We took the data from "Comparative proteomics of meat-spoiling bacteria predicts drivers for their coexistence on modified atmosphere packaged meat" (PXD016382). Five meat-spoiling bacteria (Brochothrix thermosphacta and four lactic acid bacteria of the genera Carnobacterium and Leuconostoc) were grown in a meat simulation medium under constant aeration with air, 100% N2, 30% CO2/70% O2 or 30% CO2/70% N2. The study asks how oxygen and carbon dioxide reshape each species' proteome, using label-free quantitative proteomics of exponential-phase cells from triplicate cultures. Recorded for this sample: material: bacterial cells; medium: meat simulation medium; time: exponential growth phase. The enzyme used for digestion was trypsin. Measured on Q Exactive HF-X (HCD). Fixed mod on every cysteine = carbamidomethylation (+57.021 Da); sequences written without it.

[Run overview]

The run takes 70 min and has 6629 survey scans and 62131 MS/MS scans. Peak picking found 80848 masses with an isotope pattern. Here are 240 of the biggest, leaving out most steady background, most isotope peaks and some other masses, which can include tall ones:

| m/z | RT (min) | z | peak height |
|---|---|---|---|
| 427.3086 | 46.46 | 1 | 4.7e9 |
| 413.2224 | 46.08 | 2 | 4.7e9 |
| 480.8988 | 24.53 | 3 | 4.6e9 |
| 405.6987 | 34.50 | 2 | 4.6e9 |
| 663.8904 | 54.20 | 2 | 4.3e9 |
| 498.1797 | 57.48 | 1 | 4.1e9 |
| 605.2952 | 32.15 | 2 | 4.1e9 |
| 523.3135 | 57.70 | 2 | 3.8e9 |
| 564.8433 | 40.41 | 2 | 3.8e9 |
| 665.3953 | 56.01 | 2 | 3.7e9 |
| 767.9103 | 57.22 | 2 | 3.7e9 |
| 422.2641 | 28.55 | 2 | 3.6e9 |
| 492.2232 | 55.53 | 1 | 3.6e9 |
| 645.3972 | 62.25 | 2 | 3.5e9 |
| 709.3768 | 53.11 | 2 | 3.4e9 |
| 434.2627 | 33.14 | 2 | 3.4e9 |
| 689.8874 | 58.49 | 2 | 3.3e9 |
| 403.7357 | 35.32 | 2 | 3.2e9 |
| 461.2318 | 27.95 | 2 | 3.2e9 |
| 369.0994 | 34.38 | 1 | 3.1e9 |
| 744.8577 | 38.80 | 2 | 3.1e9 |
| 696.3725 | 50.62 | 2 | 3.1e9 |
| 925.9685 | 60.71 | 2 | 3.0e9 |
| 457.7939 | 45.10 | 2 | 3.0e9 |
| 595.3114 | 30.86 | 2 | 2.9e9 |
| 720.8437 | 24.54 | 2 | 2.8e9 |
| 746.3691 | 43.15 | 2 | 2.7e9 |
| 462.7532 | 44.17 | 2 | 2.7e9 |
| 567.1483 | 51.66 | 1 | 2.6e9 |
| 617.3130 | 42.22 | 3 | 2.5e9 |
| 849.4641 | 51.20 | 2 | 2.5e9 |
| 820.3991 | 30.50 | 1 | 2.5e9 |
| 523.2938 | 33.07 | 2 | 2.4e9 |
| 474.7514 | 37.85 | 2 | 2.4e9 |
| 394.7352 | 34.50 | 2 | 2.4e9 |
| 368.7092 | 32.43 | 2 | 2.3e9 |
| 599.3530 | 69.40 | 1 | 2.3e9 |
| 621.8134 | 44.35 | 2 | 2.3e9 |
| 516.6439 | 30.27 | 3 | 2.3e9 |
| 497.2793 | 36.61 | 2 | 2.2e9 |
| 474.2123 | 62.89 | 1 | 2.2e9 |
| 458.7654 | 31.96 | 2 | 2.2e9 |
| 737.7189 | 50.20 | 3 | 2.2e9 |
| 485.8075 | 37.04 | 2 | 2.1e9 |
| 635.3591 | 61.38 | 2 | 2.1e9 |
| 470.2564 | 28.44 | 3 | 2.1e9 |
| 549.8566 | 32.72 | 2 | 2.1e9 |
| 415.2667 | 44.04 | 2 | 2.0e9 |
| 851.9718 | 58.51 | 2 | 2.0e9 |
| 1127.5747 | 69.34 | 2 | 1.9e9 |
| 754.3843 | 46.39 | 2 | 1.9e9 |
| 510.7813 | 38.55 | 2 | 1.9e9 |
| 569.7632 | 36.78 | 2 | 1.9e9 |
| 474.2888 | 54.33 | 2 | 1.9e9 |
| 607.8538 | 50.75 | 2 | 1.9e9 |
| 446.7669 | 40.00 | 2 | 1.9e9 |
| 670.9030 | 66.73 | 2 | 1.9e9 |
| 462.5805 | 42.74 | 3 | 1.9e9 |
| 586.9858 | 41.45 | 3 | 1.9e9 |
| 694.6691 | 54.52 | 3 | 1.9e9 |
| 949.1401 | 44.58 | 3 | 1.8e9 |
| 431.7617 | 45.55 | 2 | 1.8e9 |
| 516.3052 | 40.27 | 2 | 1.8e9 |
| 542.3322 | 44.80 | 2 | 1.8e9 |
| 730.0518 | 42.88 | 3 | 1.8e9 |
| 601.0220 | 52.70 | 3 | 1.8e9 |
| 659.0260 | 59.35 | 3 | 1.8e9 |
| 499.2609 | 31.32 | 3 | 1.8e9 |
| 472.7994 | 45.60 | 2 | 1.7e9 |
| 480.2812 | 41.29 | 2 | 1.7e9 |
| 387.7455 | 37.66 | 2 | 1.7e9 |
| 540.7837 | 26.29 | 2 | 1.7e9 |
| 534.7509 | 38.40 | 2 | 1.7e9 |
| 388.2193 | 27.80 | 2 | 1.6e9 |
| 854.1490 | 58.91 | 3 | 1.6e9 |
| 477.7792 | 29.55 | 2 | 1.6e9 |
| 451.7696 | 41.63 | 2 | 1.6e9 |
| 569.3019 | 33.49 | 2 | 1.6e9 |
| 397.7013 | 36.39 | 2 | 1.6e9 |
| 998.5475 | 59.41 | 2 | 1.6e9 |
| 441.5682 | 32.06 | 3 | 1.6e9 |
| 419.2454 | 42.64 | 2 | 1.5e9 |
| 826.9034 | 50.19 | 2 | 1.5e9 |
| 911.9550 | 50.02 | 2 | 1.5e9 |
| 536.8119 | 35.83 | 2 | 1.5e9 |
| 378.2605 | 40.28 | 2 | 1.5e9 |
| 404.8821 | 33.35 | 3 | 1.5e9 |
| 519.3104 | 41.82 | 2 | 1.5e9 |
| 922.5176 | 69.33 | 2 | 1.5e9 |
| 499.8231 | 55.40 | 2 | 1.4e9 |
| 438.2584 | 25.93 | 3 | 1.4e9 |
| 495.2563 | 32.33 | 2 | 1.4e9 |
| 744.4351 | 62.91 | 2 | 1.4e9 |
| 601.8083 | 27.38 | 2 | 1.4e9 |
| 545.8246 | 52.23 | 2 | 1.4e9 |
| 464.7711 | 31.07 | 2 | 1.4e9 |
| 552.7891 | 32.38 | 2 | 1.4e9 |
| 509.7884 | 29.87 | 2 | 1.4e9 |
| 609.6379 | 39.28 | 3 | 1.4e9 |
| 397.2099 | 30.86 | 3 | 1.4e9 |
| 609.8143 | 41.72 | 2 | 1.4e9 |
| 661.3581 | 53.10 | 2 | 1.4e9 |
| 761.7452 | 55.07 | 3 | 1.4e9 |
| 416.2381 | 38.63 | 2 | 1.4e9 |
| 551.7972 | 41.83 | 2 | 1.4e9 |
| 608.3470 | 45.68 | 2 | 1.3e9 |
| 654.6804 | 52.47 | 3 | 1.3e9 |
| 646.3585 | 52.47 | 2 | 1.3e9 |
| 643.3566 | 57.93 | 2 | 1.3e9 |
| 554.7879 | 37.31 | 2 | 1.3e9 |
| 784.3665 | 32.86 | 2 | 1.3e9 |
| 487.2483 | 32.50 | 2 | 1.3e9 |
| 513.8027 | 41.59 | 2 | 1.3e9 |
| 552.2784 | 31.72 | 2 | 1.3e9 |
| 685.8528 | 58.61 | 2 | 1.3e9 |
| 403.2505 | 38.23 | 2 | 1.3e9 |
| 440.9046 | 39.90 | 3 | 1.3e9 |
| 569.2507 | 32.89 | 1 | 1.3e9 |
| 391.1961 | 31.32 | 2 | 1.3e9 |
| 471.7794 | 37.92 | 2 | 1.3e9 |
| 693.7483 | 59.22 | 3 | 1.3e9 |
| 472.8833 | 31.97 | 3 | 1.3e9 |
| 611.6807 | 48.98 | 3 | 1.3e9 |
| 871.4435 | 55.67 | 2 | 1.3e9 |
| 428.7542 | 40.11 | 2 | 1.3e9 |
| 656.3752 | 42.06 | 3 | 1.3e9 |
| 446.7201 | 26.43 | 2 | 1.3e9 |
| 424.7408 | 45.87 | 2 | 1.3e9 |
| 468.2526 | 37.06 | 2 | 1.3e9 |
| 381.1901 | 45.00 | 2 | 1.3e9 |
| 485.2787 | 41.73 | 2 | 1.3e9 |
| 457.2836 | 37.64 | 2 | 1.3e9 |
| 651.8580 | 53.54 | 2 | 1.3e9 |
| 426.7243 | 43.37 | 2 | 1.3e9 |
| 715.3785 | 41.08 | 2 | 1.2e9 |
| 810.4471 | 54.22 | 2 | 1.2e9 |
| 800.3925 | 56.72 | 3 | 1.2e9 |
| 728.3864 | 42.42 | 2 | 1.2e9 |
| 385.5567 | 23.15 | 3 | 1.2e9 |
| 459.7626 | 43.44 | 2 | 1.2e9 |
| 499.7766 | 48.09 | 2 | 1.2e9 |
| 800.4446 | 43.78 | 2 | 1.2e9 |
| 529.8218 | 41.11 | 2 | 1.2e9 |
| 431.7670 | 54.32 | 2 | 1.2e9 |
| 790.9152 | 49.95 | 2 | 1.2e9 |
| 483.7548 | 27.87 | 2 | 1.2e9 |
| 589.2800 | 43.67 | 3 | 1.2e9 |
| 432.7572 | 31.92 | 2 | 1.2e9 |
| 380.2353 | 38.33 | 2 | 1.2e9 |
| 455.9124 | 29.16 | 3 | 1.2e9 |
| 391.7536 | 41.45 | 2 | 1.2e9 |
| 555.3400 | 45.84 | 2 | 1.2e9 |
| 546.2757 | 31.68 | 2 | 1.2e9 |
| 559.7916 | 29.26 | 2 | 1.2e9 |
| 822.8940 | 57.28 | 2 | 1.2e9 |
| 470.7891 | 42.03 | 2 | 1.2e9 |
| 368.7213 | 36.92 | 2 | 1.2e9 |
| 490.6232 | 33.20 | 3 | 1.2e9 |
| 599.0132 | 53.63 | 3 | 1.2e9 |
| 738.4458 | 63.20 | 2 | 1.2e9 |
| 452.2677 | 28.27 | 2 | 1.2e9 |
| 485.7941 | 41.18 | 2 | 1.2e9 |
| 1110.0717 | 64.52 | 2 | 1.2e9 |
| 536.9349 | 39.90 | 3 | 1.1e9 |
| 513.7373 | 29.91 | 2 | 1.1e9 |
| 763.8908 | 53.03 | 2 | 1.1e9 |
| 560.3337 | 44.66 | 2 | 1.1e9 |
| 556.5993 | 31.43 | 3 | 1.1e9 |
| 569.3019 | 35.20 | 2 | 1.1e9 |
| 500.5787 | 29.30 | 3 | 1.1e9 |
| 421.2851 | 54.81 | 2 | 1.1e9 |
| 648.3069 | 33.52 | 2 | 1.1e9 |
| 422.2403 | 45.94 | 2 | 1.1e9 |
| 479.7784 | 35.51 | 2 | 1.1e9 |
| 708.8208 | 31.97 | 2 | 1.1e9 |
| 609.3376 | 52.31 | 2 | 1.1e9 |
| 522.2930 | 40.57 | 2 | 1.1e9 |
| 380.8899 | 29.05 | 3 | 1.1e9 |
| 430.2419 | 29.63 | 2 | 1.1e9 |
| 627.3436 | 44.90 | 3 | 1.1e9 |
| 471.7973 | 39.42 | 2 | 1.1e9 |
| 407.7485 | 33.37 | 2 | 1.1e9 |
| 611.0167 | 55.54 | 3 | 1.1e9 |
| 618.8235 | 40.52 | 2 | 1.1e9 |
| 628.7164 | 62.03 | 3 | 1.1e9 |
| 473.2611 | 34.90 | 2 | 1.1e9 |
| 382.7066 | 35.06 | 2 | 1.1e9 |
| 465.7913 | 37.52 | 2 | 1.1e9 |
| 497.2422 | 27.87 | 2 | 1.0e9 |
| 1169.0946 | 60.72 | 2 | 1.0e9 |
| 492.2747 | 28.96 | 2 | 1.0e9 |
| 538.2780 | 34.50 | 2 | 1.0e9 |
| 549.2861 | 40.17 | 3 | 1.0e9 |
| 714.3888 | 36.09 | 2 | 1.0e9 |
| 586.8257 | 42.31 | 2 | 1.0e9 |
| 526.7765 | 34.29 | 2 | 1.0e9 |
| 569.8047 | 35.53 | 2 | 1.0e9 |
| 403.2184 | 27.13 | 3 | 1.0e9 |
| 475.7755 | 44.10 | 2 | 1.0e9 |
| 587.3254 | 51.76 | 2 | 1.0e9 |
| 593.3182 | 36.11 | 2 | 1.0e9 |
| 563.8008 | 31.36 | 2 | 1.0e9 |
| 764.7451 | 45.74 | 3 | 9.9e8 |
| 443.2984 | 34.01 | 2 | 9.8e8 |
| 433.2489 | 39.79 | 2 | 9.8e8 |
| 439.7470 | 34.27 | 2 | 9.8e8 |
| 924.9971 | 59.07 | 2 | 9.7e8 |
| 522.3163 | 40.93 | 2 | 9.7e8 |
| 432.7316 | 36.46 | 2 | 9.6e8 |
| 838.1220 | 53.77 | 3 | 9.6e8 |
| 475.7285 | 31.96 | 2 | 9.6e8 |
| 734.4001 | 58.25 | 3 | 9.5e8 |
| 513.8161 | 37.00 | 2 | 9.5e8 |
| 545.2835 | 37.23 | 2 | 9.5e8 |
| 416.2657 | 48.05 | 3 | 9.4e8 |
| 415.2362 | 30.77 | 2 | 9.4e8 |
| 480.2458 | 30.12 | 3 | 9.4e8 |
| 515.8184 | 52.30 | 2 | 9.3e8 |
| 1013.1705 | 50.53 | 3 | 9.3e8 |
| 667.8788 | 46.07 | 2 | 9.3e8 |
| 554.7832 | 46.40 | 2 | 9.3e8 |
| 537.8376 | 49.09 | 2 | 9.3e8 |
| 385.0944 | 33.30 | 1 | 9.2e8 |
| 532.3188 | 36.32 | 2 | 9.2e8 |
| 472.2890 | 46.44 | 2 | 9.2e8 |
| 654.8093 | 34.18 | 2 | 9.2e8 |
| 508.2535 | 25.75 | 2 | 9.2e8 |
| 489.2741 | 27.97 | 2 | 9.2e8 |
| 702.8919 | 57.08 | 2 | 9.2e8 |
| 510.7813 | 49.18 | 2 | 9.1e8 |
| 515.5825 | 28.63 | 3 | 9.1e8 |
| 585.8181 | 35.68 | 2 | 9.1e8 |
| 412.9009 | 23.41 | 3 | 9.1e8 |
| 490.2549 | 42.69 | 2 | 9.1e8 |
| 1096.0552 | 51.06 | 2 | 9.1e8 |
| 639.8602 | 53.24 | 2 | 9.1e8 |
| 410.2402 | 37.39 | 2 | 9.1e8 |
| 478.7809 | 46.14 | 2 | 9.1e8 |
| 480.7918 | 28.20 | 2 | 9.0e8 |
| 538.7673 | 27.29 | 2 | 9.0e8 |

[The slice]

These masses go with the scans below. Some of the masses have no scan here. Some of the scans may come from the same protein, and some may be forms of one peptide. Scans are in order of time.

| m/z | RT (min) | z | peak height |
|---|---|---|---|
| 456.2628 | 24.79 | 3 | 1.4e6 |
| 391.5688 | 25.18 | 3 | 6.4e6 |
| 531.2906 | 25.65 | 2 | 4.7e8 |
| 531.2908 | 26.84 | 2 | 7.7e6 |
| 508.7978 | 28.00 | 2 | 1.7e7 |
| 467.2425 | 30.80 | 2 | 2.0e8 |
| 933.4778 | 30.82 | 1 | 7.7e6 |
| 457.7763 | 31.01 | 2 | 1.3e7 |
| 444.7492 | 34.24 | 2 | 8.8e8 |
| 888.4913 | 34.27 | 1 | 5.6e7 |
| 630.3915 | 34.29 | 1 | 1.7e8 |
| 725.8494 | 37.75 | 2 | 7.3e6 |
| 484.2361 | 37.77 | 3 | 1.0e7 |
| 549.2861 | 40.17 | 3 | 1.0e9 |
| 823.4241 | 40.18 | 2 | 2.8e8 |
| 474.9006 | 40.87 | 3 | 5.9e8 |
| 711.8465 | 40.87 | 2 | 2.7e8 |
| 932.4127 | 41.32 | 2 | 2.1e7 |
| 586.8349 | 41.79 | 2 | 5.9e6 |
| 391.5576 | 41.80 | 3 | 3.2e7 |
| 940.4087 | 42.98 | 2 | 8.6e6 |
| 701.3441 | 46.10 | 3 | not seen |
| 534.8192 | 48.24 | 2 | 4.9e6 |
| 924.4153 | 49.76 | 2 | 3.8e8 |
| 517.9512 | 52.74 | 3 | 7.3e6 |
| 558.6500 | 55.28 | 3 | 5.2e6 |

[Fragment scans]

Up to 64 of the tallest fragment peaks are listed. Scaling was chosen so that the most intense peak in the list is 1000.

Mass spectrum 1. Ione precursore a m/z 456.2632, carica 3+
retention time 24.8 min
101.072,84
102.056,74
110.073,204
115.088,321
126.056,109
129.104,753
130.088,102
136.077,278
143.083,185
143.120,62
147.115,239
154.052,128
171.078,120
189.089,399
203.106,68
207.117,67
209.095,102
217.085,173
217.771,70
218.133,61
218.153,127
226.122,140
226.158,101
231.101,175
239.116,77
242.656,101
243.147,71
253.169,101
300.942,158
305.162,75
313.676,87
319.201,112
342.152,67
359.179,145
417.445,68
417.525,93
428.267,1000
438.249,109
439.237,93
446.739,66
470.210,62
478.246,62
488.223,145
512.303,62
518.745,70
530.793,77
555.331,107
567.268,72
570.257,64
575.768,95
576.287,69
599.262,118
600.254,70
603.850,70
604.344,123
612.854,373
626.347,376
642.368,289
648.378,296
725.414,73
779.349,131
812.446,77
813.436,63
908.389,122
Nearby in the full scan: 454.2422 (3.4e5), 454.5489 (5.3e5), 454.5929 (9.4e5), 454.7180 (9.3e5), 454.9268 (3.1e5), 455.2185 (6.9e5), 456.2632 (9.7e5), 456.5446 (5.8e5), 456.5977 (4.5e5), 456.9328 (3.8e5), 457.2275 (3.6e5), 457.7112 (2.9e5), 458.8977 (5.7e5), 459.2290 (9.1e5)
Candidate sequences:
1. AANRVNVSVHTAK (prob. 99%)
Peaks accounted for:
147.115 y1
218.153 y2
319.201 y3
555.331 y5
642.368 y6
612.854 y11++
143.083 b2
207.117 b4++
512.303 b5
626.347 b6
313.676 b6++
725.414 b7
812.446 b8
129.104 y1-H2O
130.088 y1-NH3
438.249 y4-H2O
439.237 y4-NH3
603.850 y11-H2O++
604.344 y11-NH3++
239.116 b3-H2O
305.162 b6-NH3++
115.088 a2
110.073 imm. H

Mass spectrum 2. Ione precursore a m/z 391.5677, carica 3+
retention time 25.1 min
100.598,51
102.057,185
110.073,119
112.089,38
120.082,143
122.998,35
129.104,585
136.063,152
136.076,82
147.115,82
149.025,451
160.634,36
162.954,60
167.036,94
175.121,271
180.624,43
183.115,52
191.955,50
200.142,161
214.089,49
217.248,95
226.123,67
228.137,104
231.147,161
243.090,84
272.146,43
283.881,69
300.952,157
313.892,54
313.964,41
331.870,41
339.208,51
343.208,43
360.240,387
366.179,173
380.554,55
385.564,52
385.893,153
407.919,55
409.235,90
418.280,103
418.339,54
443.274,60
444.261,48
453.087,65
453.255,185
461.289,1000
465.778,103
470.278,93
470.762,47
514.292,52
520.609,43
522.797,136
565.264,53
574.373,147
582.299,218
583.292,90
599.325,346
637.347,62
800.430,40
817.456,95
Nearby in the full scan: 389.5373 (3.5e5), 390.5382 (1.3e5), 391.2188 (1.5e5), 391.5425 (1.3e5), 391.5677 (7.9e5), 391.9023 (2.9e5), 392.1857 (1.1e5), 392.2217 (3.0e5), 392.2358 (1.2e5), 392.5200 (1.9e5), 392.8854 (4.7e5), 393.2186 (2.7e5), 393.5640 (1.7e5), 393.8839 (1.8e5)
Candidate sequences:
1. KNLNELTGKR (prob. 99%)
Peaks accounted for:
175.121 y1
360.240 y3
180.624 y3++
461.289 y4
231.147 y4++
574.373 y5
817.456 y7
409.235 y7++
465.778 y8++
522.797 y9++
470.278 b4
599.325 b5
343.208 y3-NH3
443.274 y4-H2O
444.261 y4-NH3
800.430 y7-NH3
514.292 y9-NH3++
226.123 b2-NH3
339.208 b3-NH3
453.255 b4-NH3
582.299 b5-NH3
385.564 precursor-H2O+++
385.893 precursor-NH3+++
200.142 internal NL-CO
228.137 internal NL
102.057 imm. E
112.089 imm. R-NH3

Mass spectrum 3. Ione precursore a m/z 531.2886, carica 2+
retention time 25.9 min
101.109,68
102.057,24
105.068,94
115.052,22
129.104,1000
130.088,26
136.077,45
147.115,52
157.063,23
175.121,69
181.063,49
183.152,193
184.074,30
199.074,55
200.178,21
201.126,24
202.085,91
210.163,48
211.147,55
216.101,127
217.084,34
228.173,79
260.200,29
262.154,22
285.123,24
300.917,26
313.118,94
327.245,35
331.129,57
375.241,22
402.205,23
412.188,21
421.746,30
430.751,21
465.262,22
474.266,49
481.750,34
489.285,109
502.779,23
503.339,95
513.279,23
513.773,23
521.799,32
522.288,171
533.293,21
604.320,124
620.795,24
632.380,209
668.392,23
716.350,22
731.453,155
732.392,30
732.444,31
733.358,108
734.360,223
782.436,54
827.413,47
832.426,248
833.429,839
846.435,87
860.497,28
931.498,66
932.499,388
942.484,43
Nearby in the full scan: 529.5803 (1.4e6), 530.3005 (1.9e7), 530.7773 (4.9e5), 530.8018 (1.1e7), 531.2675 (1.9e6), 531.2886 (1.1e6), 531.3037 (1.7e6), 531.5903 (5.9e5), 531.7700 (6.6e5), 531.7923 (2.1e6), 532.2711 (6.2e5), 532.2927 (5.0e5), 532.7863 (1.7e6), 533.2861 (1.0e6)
Candidate sequences:
1. GGSEVESLRK (prob. 99%)
Peaks accounted for:
147.115 y1
503.339 y4
632.380 y5
731.453 y6
860.497 y7
430.751 y7++
474.266 y8++
502.779 y9++
115.052 b2
202.085 b3
331.129 b4
129.104 y1-H2O
130.088 y1-NH3
421.746 y7-H2O++
465.262 y8-H2O++
184.074 b3-H2O
313.118 b4-H2O
412.188 b5-H2O
522.288 precursor-H2O++
101.109 imm. K
102.057 imm. E
Probably co-isolated: KVVEDNLSR, 2+, precursor 530.30. Ions: y1 175.121, b2 228.173, y2 262.154, b3 327.245, y3 375.241, y4 489.285, y6 733.358, y7 832.426, y8 931.498

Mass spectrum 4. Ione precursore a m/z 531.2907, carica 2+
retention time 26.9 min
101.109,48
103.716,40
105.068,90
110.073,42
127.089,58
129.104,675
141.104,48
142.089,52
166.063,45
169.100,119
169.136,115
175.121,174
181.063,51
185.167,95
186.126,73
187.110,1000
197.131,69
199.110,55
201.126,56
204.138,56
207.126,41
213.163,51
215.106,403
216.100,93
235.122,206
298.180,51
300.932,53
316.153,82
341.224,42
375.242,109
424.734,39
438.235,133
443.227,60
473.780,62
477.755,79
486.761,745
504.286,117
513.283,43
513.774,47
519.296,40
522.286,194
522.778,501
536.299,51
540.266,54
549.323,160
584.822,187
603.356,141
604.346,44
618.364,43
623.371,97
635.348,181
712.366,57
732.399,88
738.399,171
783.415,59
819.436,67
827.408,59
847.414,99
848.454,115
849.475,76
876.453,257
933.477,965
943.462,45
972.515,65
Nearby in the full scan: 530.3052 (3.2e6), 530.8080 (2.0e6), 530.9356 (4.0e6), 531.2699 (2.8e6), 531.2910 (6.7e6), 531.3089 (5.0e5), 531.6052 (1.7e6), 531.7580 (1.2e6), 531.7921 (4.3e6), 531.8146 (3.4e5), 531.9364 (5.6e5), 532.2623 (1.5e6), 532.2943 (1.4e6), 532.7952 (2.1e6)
Candidate sequences:
1. KGGSEVESLR (prob. 99%)
Peaks accounted for:
175.121 y1
375.242 y3
504.286 y4
603.356 y5
732.399 y6
819.436 y7
876.453 y8
933.477 y9
186.126 b2
169.100 b2-NH3
101.109 a1
522.286 precursor-H2O++
522.778 precursor-NH3++
316.153 internal SEV

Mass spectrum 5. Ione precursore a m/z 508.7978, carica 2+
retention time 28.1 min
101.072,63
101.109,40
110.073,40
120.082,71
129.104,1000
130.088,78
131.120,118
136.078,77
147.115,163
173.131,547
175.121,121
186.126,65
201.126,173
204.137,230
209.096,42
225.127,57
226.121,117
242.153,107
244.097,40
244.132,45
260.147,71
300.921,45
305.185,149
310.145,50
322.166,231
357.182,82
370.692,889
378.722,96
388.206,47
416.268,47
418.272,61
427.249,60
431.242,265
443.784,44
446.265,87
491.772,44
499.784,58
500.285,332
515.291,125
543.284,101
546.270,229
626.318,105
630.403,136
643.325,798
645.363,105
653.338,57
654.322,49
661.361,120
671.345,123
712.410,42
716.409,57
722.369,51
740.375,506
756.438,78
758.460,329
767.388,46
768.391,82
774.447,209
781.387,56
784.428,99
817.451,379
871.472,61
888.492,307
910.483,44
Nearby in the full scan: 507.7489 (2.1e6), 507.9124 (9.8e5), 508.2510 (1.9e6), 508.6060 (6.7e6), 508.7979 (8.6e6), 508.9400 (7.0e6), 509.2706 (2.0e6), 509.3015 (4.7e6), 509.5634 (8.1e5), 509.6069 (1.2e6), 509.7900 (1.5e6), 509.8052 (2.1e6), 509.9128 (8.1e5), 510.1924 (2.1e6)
Compared with scan 2, the neutral mass is about 156.10 Da lighter. Shifted by that mass: scan 2's y3 to 204.137 (y2 here), y4 to 305.185 (y3 here), y5 to 418.272 (y4 here), y7 to 661.361 (y6 here).
Candidate sequences:
1. KNLNELTGK (prob. 99%)
Peaks accounted for:
147.115 y1
204.137 y2
305.185 y3
418.272 y4
661.361 y6
774.447 y7
888.492 y8
712.410 b6
129.104 y1-H2O
130.088 y1-NH3
186.126 y2-H2O
201.126 y4-NH3++
756.438 y7-H2O
378.722 y7-H2O++
871.472 y8-NH3
226.121 b2-NH3
101.109 a1
500.285 precursor-NH3++
357.182 internal LNE

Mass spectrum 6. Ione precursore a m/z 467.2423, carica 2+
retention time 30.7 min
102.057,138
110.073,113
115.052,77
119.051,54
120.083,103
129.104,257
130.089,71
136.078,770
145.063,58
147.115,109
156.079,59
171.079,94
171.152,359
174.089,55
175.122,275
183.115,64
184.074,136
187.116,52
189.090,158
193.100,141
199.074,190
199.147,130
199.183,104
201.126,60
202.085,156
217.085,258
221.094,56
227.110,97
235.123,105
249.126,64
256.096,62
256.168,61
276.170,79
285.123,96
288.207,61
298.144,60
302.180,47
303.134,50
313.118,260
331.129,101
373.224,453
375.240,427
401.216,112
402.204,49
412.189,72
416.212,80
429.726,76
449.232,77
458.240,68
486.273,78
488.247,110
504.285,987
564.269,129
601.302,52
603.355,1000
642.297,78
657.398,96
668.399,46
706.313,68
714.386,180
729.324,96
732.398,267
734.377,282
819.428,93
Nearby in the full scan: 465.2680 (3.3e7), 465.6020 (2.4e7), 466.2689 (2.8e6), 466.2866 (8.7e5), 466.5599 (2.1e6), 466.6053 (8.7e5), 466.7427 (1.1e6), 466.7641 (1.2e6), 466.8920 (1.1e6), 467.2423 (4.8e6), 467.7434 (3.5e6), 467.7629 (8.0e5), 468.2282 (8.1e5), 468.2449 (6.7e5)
Relative to scan 3, this peptide measures about 128.09 Da lighter. Recurring here: that scan's b2, b3 and b4. Moved by the same mass: scan 3's y4 to 375.240 (y3 here), y5 to 504.285 (y4 here), y6 to 603.355 (y5 here), y7 to 732.398 (y6 here).
Candidate sequences:
1. GGSEVESLR (prob. 99%)
Peaks accounted for:
175.122 y1
288.207 y2
375.240 y3
504.285 y4
603.355 y5
302.180 y5++
732.398 y6
819.428 y7
115.052 b2
202.085 b3
331.129 b4
486.273 y4-H2O
714.386 y6-H2O
401.216 y7-H2O++
429.726 y8-H2O++
184.074 b3-H2O
313.118 b4-H2O
412.189 b5-H2O
174.089 a3
303.134 a4
458.240 precursor-H2O++
145.063 internal GS
183.115 internal SL-H2O
189.090 internal SE-CO
199.074 internal SE-H2O
201.126 internal SL
217.085 internal SE
102.057 imm. E

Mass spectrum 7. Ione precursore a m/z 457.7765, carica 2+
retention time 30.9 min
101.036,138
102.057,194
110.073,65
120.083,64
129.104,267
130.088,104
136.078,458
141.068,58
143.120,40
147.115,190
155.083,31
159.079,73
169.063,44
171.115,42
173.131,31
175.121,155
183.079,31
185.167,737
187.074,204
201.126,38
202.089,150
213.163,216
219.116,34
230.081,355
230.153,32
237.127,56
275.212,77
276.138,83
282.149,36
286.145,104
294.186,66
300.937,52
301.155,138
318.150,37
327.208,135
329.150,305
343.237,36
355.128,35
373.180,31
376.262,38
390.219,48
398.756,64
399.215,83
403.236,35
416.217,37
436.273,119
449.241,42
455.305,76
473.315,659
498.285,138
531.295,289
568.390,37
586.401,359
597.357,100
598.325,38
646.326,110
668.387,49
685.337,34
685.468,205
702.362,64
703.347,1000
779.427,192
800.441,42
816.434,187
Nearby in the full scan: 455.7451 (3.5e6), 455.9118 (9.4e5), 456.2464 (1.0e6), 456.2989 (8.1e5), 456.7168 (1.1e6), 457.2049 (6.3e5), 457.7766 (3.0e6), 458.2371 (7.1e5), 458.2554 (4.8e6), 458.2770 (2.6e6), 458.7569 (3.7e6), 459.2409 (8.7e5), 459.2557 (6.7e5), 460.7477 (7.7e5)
Candidate sequences:
1. (+43.01)-GEVLPTKK (prob. 85%)
Peaks accounted for:
147.115 y1
275.212 y2
376.262 y3
473.315 y4
586.401 y5
685.468 y6
343.237 y6++
101.036 b1
230.081 b2
329.150 b3
129.104 y1-H2O
130.088 y1-NH3
455.305 y4-H2O
568.390 y5-H2O
398.756 y7-H2O++
301.155 a3
327.208 internal PTK
102.057 imm. E

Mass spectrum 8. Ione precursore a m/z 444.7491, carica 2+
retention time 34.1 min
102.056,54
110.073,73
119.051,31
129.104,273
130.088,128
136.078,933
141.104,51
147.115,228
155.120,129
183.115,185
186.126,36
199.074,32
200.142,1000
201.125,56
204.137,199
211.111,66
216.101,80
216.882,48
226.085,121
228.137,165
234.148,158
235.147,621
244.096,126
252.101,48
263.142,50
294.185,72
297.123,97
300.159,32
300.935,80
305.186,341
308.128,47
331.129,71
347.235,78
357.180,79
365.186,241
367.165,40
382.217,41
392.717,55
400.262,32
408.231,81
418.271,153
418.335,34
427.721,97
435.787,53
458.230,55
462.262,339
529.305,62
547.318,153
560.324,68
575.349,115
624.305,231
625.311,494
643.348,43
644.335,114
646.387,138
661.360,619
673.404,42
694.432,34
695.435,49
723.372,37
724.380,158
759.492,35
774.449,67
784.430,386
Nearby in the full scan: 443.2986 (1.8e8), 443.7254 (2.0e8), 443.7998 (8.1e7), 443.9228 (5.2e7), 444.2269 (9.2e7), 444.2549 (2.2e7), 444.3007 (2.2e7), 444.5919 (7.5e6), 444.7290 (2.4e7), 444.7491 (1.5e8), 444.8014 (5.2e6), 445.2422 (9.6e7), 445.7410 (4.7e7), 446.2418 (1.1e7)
Relative to scan 5, this peptide measures about 128.10 Da lighter. Recurring here: scan 5's y1, y2, y3, y4, y6 and y7.
Candidate sequences:
1. NLNELTGK (prob. 99%)
Peaks accounted for:
147.115 y1
204.137 y2
305.186 y3
418.271 y4
547.318 y5
661.360 y6
774.449 y7
228.137 b2
129.104 y1-H2O
130.088 y1-NH3
186.126 y2-H2O
400.262 y4-H2O
201.125 y4-NH3++
529.305 y5-H2O
643.348 y6-H2O
644.335 y6-NH3
211.111 b2-NH3
724.380 b7-H2O
200.142 a2
357.180 internal LNE
458.230 internal NELT
102.056 imm. E
Probably co-isolated: ENAIDLSK, 2+, precursor 445.24. Ions: y2 234.148, b2 244.096, y3 347.235, y4 462.262, y5 575.349, y6 646.387

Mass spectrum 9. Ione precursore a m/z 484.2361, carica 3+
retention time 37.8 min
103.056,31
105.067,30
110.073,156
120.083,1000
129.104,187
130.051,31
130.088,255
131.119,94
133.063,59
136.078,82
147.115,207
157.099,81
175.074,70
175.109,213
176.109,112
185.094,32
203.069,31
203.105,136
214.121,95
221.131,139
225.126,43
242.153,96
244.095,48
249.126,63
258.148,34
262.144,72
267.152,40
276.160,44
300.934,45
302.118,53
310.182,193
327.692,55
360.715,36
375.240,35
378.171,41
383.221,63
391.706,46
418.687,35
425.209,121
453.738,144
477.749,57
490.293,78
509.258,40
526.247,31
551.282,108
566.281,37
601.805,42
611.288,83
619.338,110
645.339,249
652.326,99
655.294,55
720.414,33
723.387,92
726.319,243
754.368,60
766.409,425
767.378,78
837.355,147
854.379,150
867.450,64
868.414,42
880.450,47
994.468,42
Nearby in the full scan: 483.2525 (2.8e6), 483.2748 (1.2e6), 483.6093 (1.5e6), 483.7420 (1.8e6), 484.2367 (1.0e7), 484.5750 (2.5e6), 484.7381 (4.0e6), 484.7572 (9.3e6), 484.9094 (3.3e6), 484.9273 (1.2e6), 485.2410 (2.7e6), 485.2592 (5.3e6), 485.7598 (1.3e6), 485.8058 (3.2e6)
Candidate sequences:
1. DSFFATHPATSNR (prob. 90%)
Peaks accounted for:
645.339 y6
391.706 y7++
477.749 y9++
551.282 y10++
203.069 b2
175.074 a2
110.073 imm. H
120.083 imm. F
Probably co-isolated: IQDWYDK, 2+, precursor 484.23. Ions: y1 147.115, b2 242.153, y2 262.144, y3 425.209, y4 611.288, y5 726.319, y6 854.379

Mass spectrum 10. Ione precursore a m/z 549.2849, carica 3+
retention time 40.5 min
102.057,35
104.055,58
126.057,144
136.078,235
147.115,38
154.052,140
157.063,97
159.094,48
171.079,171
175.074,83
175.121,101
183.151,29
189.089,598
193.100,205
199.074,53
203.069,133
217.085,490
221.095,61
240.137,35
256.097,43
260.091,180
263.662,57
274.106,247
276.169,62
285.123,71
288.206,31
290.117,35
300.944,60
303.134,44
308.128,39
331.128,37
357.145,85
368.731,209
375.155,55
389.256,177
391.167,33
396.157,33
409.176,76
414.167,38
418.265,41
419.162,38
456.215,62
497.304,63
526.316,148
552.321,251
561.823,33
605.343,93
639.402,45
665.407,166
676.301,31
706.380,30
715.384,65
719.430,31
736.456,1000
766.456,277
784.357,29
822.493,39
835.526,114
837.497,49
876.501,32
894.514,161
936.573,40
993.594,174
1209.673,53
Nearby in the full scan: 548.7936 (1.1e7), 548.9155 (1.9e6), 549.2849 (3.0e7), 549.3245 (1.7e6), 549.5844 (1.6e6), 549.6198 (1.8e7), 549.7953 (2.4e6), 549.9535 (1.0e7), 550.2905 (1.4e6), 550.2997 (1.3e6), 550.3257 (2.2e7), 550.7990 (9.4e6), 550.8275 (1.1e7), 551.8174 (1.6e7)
Candidate sequences:
1. SEGYSEGTVPLHTLR (prob. 99%)
Peaks accounted for:
175.121 y1
288.206 y2
389.256 y3
526.316 y4
263.662 y4++
639.402 y5
736.456 y6
368.731 y6++
835.526 y7
418.265 y7++
936.573 y8
993.594 y9
497.304 y9++
561.823 y10++
1209.673 y11
605.343 y11++
715.384 y13++
217.085 b2
274.106 b3
719.430 y6-NH3
706.380 y13-H2O++
199.074 b2-H2O
256.097 b3-H2O
419.162 b4-H2O
189.089 a2
193.100 internal GY-CO
221.095 internal GY
290.117 internal GYS-H2O
308.128 internal GYS
375.155 internal SEGT
102.057 imm. E
136.078 imm. Y

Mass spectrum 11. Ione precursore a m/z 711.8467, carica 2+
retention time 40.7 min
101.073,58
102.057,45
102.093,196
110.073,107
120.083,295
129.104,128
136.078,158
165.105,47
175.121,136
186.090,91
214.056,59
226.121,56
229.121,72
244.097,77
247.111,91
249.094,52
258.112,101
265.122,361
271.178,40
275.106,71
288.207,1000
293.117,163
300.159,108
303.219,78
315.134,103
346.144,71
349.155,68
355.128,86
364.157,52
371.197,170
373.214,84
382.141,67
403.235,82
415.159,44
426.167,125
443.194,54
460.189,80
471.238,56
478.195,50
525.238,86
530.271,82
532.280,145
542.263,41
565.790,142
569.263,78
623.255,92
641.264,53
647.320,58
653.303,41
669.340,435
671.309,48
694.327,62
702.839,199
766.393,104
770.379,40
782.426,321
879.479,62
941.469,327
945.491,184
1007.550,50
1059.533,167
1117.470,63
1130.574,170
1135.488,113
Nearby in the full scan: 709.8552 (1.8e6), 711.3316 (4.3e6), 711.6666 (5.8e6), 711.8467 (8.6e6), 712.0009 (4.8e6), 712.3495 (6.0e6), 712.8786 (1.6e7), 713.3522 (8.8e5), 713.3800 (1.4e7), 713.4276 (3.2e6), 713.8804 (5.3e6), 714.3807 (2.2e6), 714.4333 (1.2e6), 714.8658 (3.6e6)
Candidate sequences:
1. EYANYLHEDLR (prob. 99%)
Peaks accounted for:
175.121 y1
288.207 y2
403.235 y3
532.280 y4
669.340 y5
782.426 y6
945.491 y7
1059.533 y8
530.271 y8++
1130.574 y9
565.790 y9++
647.320 y10++
293.117 b2
364.157 b3
478.195 b4
641.264 b5
1135.488 b9
271.178 y2-NH3
275.106 b2-H2O
346.144 b3-H2O
460.189 b4-H2O
623.255 b5-H2O
1117.470 b9-H2O
102.057 a1
265.122 a2
702.839 precursor-H2O++
186.090 internal AN
229.121 internal DL
349.155 internal YAN
382.141 internal HED
110.073 imm. H
136.078 imm. Y

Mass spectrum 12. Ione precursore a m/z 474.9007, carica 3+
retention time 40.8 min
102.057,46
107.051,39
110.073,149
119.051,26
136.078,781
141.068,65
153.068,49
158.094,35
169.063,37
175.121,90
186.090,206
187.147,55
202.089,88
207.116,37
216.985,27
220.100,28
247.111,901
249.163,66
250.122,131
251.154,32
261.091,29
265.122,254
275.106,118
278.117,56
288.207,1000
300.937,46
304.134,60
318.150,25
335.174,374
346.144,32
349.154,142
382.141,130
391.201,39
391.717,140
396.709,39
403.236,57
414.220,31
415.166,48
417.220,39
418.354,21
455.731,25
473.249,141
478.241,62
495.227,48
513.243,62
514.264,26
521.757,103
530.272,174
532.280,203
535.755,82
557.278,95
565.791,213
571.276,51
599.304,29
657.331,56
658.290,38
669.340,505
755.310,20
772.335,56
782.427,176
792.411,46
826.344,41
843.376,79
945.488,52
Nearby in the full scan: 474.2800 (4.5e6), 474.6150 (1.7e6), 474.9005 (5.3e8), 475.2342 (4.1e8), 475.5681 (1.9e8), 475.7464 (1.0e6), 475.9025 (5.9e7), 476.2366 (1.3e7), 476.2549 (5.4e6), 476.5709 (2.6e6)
Same neutral mass as scan 11, in a different charge state and at about the same time. The peaks in common include that scan's y2, y3, y4, y5, y6, y7, y8++ and y9++.
Candidate sequences:
1. EYANYLHEDLR (prob. 99%)
Peaks accounted for:
175.121 y1
288.207 y2
403.236 y3
532.280 y4
669.340 y5
335.174 y5++
782.427 y6
391.717 y6++
945.488 y7
473.249 y7++
530.272 y8++
565.791 y9++
158.094 y1-NH3
514.264 y4-H2O
521.757 y8-NH3++
557.278 y9-NH3++
275.106 b2-H2O
346.144 b3-H2O
102.057 a1
265.122 a2
186.090 internal AN
250.122 internal NY-CO
251.154 internal LH
278.117 internal NY
349.154 internal YAN
382.141 internal HED
391.201 internal NYL
414.220 internal YLH
495.227 internal LHED
110.073 imm. H
136.078 imm. Y

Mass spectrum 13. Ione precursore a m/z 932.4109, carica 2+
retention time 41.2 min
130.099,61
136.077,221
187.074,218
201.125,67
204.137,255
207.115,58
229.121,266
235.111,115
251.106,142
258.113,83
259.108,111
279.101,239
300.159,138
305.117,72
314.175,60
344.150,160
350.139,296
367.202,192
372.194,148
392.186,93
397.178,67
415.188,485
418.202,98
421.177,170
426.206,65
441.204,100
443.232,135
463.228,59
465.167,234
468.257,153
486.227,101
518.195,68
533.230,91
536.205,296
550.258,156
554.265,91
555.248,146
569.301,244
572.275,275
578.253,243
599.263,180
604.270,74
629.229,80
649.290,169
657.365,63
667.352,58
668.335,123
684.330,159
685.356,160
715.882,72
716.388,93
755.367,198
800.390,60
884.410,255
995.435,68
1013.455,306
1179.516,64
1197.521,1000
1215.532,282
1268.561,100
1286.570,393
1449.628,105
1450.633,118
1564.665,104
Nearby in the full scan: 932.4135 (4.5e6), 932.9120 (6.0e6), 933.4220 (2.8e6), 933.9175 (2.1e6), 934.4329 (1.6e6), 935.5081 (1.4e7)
Candidate sequences:
1. ADIDYAW(+15.99)EEADTTYGK (prob. 90%)
Peaks accounted for:
204.137 y2
367.202 y3
569.301 y5
684.330 y6
755.367 y7
884.410 y8
1013.455 y9
1215.532 y10
1286.570 y11
1449.628 y12
1564.665 y13
187.074 b2
300.159 b3
415.188 b4
578.253 b5
649.290 b6
995.435 y9-H2O
1197.521 y10-H2O
599.263 y10-H2O++
1268.561 y11-H2O
397.178 b4-H2O
550.258 a5
201.125 internal DI-CO
207.115 internal YA-CO
229.121 internal DI
235.111 internal YA
251.106 internal DY-CO
279.101 internal DY
344.150 internal DID
350.139 internal DYA
392.186 internal IDY
463.228 internal IDYA
136.077 imm. Y
1450.633 y12 isotope

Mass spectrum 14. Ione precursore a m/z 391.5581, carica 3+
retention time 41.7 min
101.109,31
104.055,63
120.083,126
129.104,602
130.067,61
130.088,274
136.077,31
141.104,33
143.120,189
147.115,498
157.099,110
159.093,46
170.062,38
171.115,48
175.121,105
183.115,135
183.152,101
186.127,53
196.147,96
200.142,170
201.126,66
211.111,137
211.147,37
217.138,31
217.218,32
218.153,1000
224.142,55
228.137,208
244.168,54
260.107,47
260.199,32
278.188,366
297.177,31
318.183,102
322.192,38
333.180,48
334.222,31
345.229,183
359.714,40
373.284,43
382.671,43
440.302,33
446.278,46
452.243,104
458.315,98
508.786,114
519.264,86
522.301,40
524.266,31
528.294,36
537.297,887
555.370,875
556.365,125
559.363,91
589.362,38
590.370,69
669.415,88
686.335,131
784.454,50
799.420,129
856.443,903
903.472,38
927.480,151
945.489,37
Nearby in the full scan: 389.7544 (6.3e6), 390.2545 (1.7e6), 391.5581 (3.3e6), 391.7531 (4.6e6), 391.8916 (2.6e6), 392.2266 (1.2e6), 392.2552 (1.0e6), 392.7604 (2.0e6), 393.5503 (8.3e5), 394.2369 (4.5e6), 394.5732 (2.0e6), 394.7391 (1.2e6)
Candidate sequences:
1. VGIIRDWDAK (prob. 99%)
Peaks accounted for:
147.115 y1
218.153 y2
333.180 y3
519.264 y4
903.472 y7
452.243 y7++
508.786 y8++
537.297 y9++
157.099 b2
130.088 y1-NH3
200.142 y2-H2O
201.126 y2-NH3
528.294 y9-H2O++
129.104 a2
143.120 internal GI-CO
171.115 internal GI
440.302 internal GIIR
101.109 imm. K
159.093 imm. W
Probably co-isolated: INPIGLR, 2+, precursor 391.75. Ions: y1 175.121, b2 228.137, y3 345.229, y4 458.315, y5 555.370, y6 669.415

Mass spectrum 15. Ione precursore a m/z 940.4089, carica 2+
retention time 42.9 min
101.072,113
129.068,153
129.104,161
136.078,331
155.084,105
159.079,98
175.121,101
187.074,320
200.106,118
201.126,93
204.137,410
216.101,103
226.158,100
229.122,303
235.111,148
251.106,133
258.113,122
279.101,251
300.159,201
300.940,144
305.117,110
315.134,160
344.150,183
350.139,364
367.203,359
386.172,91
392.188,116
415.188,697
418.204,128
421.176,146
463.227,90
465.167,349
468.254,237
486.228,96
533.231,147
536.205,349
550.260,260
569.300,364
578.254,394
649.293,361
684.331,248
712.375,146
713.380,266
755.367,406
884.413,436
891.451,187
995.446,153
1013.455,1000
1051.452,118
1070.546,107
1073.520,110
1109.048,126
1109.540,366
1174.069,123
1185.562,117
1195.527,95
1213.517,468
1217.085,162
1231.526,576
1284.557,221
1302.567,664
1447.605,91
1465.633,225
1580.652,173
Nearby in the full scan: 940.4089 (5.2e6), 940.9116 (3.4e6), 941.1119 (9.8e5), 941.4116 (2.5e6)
Against scan 13, this peptide measures about 16.00 Da heavier. Shared peaks include that scan's b6, y2, y3, y5, y6, y7, y8 and y9. Shifted by that mass: scan 13's y10 to 1231.526, y11 to 1302.567, y12 to 1465.633, y13 to 1580.652.
Candidate sequences:
1. ADIDYAW(+31.99)EEADTTYGK (prob. 90%)
Peaks accounted for:
204.137 y2
367.203 y3
468.254 y4
569.300 y5
684.331 y6
755.367 y7
884.413 y8
1013.455 y9
1231.526 y10
1302.567 y11
1465.633 y12
1580.652 y13
187.074 b2
300.159 b3
415.188 b4
578.254 b5
649.293 b6
129.104 y1-H2O
995.446 y9-H2O
1213.517 y10-H2O
1284.557 y11-H2O
159.079 a2
550.260 a5
201.126 internal DI-CO
229.122 internal DI
235.111 internal YA
251.106 internal DY-CO
279.101 internal DY
344.150 internal DID
350.139 internal DYA
392.188 internal IDY
463.227 internal IDYA
136.078 imm. Y

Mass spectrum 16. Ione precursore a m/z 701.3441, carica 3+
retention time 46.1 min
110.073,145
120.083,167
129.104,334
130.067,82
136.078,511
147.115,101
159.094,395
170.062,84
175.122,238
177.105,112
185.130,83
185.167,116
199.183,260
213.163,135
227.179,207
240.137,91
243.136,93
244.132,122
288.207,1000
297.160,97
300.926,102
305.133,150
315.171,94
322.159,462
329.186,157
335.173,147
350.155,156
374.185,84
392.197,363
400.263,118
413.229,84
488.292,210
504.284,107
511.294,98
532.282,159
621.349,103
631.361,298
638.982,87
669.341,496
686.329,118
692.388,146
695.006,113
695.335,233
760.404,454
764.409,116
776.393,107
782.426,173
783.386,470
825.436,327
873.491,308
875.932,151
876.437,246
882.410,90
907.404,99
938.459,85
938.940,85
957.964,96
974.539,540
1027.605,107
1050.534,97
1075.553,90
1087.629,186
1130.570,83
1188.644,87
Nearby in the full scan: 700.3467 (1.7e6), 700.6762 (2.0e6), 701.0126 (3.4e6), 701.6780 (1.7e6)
Candidate sequences:
1. WYAEKEYANYLHEDLR as its M+2 isotope (prob. 85%)
Peaks accounted for:
175.122 y1
288.207 y2
532.282 y4
669.341 y5
335.173 y5++
782.426 y6
1130.570 y9
875.932 y14++
350.155 b2
764.409 y6-H2O
322.159 a2
695.006 precursor-NH3+++
329.186 internal AEK
110.073 imm. H
136.078 imm. Y
159.094 imm. W
695.335 precursor-NH3+++ isotope
876.437 y14++ isotope

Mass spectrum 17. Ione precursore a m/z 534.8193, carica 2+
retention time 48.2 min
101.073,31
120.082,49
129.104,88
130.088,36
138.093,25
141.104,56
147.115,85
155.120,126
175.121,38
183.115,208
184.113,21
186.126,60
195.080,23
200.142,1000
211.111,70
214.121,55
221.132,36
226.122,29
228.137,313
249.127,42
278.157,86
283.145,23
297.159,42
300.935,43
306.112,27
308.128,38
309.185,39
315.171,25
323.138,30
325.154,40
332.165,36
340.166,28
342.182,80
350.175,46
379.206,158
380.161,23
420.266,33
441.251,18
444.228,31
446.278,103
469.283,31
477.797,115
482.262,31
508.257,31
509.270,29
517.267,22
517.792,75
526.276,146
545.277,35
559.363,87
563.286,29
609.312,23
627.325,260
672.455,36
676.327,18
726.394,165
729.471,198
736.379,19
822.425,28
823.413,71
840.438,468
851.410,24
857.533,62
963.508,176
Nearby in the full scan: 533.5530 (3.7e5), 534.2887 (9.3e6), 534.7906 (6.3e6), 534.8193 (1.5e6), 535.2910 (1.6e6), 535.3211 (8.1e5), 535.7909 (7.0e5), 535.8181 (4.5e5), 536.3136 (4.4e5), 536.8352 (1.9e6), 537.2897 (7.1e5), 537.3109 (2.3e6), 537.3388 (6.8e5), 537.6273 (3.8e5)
Candidate sequences:
1. NPQGLISALR (prob. 90%)
Peaks accounted for:
175.121 y1
446.278 y4
559.363 y5
672.455 y6
729.471 y7
857.533 y8
477.797 y9++
340.166 b3
420.266 y8-H2O++
469.283 y9-NH3++
195.080 b2-NH3
323.138 b3-NH3
380.161 b4-NH3
184.113 a2
101.073 imm. Q
Probably co-isolated: NLNVTFTMK, 2+, precursor 534.29. Ions: y1 147.115, b2 228.137, y2 278.157, b3 342.182, y3 379.206, b4 441.251, y4 526.276, y5 627.325, y6 726.394, y7 840.438

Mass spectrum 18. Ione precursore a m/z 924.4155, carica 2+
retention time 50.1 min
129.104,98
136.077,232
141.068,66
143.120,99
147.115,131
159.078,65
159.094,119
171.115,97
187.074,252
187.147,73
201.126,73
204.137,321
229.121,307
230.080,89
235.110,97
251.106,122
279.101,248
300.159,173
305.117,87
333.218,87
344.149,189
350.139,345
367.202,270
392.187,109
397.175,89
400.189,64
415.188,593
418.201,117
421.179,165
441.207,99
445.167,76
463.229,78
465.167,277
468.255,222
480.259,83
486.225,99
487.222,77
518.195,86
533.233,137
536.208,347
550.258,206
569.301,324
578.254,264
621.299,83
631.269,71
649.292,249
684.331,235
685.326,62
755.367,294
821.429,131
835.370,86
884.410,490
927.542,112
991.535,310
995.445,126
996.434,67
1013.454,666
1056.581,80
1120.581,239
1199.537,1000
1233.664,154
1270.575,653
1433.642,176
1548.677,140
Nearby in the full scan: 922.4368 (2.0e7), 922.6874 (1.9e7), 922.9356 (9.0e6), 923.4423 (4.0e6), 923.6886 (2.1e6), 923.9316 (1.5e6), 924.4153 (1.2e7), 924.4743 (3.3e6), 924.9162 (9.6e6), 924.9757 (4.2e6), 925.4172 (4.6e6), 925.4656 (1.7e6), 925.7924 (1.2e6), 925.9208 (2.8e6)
Relative to scan 13, this peptide measures about 15.99 Da lighter. Shared peaks include that scan's b6, y2, y3, y5, y6, y7, y8 and y9. Moved by the same mass: that scan's y10 to 1199.537, y11 to 1270.575, y12 to 1433.642, y13 to 1548.677.
Candidate sequences:
1. ADIDYAWEEADTTYGK (prob. 99%)
Peaks accounted for:
147.115 y1
204.137 y2
367.202 y3
468.255 y4
569.301 y5
684.331 y6
755.367 y7
884.410 y8
1013.454 y9
1199.537 y10
1270.575 y11
1433.642 y12
1548.677 y13
187.074 b2
300.159 b3
415.188 b4
578.254 b5
649.292 b6
835.370 b7
129.104 y1-H2O
995.445 y9-H2O
996.434 y9-NH3
397.175 b4-H2O
159.078 a2
550.258 a5
621.299 a6
201.126 internal DI-CO
229.121 internal DI
235.110 internal YA
251.106 internal DY-CO
279.101 internal DY
344.149 internal DID
350.139 internal DYA
392.187 internal IDY
136.077 imm. Y
159.094 imm. W
Probably co-isolated: GLNDSQLEGLNNLM(+15.99)SVK, 2+, precursor 924.48. Ions: b2 171.115, y3 333.218, b4 400.189, b5 487.222, y7 821.429, y9 991.535, y10 1120.581, y11 1233.664

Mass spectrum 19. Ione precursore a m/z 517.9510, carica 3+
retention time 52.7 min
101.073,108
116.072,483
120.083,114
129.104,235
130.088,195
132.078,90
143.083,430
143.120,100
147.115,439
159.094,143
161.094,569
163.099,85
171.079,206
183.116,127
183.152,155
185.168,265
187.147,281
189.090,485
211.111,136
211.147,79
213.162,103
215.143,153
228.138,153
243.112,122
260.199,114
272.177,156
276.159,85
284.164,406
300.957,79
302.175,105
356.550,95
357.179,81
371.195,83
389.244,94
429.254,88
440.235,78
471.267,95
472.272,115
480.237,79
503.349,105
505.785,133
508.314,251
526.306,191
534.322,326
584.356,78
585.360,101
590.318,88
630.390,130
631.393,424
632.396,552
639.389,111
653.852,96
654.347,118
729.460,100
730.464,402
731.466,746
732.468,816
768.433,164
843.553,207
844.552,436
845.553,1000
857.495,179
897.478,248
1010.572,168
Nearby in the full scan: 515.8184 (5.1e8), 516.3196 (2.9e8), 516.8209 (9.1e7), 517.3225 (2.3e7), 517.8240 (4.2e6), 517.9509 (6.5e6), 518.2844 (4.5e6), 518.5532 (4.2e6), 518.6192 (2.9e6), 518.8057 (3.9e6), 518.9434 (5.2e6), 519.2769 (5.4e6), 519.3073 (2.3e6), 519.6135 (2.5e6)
Candidate sequences:
1. LNQWLEEIHLEK (prob. 99%)
Peaks accounted for:
147.115 y1
276.159 y2
389.244 y3
526.306 y4
639.389 y5
768.433 y6
897.478 y7
1010.572 y8
505.785 y8++
228.138 b2
129.104 y1-H2O
130.088 y1-NH3
440.235 y7-H2O++
590.318 y9-NH3++
653.852 y10-H2O++
654.347 y10-NH3++
211.111 b2-NH3
101.073 imm. Q
159.094 imm. W

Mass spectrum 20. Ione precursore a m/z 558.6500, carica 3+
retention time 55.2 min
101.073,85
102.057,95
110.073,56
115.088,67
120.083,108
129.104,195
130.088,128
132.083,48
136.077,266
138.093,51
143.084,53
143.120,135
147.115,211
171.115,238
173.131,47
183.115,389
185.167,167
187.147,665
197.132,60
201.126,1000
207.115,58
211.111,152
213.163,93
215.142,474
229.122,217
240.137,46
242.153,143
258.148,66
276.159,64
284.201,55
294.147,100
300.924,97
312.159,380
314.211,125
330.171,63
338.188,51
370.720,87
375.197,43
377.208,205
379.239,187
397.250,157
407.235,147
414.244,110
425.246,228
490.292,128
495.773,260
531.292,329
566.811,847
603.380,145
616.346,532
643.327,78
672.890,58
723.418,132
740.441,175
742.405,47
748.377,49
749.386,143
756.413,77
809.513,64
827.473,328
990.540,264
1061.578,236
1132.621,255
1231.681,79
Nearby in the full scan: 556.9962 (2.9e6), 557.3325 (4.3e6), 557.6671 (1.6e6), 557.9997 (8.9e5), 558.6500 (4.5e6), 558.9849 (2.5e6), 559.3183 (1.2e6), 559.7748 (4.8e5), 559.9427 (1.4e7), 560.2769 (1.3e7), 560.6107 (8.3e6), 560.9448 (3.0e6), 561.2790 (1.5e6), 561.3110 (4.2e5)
Candidate sequences:
1. EVTLVAAYSHLITEK (prob. 99%)
Peaks accounted for:
147.115 y1
276.159 y2
377.208 y3
490.292 y4
603.380 y5
740.441 y6
370.720 y6++
827.473 y7
414.244 y7++
990.540 y8
495.773 y8++
1061.578 y9
531.292 y9++
1132.621 y10
566.811 y10++
1231.681 y11
616.346 y11++
672.890 y12++
723.418 y13++
229.122 b2
330.171 b3
129.104 y1-H2O
130.088 y1-NH3
258.148 y2-H2O
211.111 b2-H2O
312.159 b3-H2O
425.246 b4-H2O
102.057 a1
201.126 a2
115.088 internal AA-CO
143.084 internal AA
143.120 internal VA-CO
171.115 internal VA
185.167 internal LV-CO
187.147 internal TL-CO
197.132 internal TL-H2O
213.163 internal LV
215.142 internal TL
242.153 internal VAA
284.201 internal LVA
314.211 internal VTL
338.188 internal SHL
110.073 imm. H
136.077 imm. Y

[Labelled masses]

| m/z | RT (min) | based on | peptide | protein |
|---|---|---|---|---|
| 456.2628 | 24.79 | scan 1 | AANRVNVSVHTAK | rpsC |
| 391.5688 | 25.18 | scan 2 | KNLNELTGKR | rpsC |
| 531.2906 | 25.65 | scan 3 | GGSEVESLRK | rpsC |
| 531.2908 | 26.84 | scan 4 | KGGSEVESLR | rpsC |
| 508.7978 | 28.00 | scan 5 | KNLNELTGK | rpsC |
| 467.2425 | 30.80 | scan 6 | GGSEVESLR | rpsC |
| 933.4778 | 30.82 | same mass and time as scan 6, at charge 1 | GGSEVESLR | rpsC |
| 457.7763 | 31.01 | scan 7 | (+43.01)-GEVLPTKK | rpsC |
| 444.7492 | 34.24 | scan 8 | NLNELTGK | rpsC |
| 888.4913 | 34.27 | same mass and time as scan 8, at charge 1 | NLNELTGK | rpsC |
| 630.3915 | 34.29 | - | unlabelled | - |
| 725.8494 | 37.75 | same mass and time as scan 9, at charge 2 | DSFFATHPATSNR | htpX |
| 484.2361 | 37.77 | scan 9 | DSFFATHPATSNR | htpX |
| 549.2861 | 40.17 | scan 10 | SEGYSEGTVPLHTLR | rpsC |
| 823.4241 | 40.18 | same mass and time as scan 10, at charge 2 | SEGYSEGTVPLHTLR | rpsC |
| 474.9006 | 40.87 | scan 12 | EYANYLHEDLR | rpsC |
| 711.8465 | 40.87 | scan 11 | EYANYLHEDLR | rpsC |
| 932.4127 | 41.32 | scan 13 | ADIDYAW(+15.99)EEADTTYGK | rpsC |
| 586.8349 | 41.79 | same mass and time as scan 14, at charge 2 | VGIIRDWDAK | rpsC |
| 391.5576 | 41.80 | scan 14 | VGIIRDWDAK | rpsC |
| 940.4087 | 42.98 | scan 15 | ADIDYAW(+31.99)EEADTTYGK | rpsC |
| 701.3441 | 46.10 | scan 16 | WYAEKEYANYLHEDLR as its M+2 isotope | rpsC |
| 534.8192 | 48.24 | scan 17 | NPQGLISALR | htpX |
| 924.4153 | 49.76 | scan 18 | ADIDYAWEEADTTYGK | rpsC |
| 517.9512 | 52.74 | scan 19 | LNQWLEEIHLEK | Uncharacterized protein (A0AAW9JRC7) |
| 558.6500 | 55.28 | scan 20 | EVTLVAAYSHLITEK | Uncharacterized protein (A0AAW9JRC7) |

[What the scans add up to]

- Scans 1, 2, 3, 4, 5, 6, 7, 8, 10, 11, 12, 13, 14, 15, 16 and 18: 13 peptides of Small ribosomal subunit protein uS3 (rpsC, A0AAW9JXW7). These scans cover residues 12-37, 59-71, 78-97, 164-194 and 204-211 of its 218 residues.
- Scans 9 and 17: 2 peptides of Protease HtpX homolog (htpX, A0AAW9JVF6). These scans cover residues 239-248 and 281-293 of its 300 residues.
- Scans 19 and 20: 2 peptides of Uncharacterized protein (RAK27_10170, A0AAW9JRC7). These scans cover residues 34-48 and 77-88 of its 93 residues.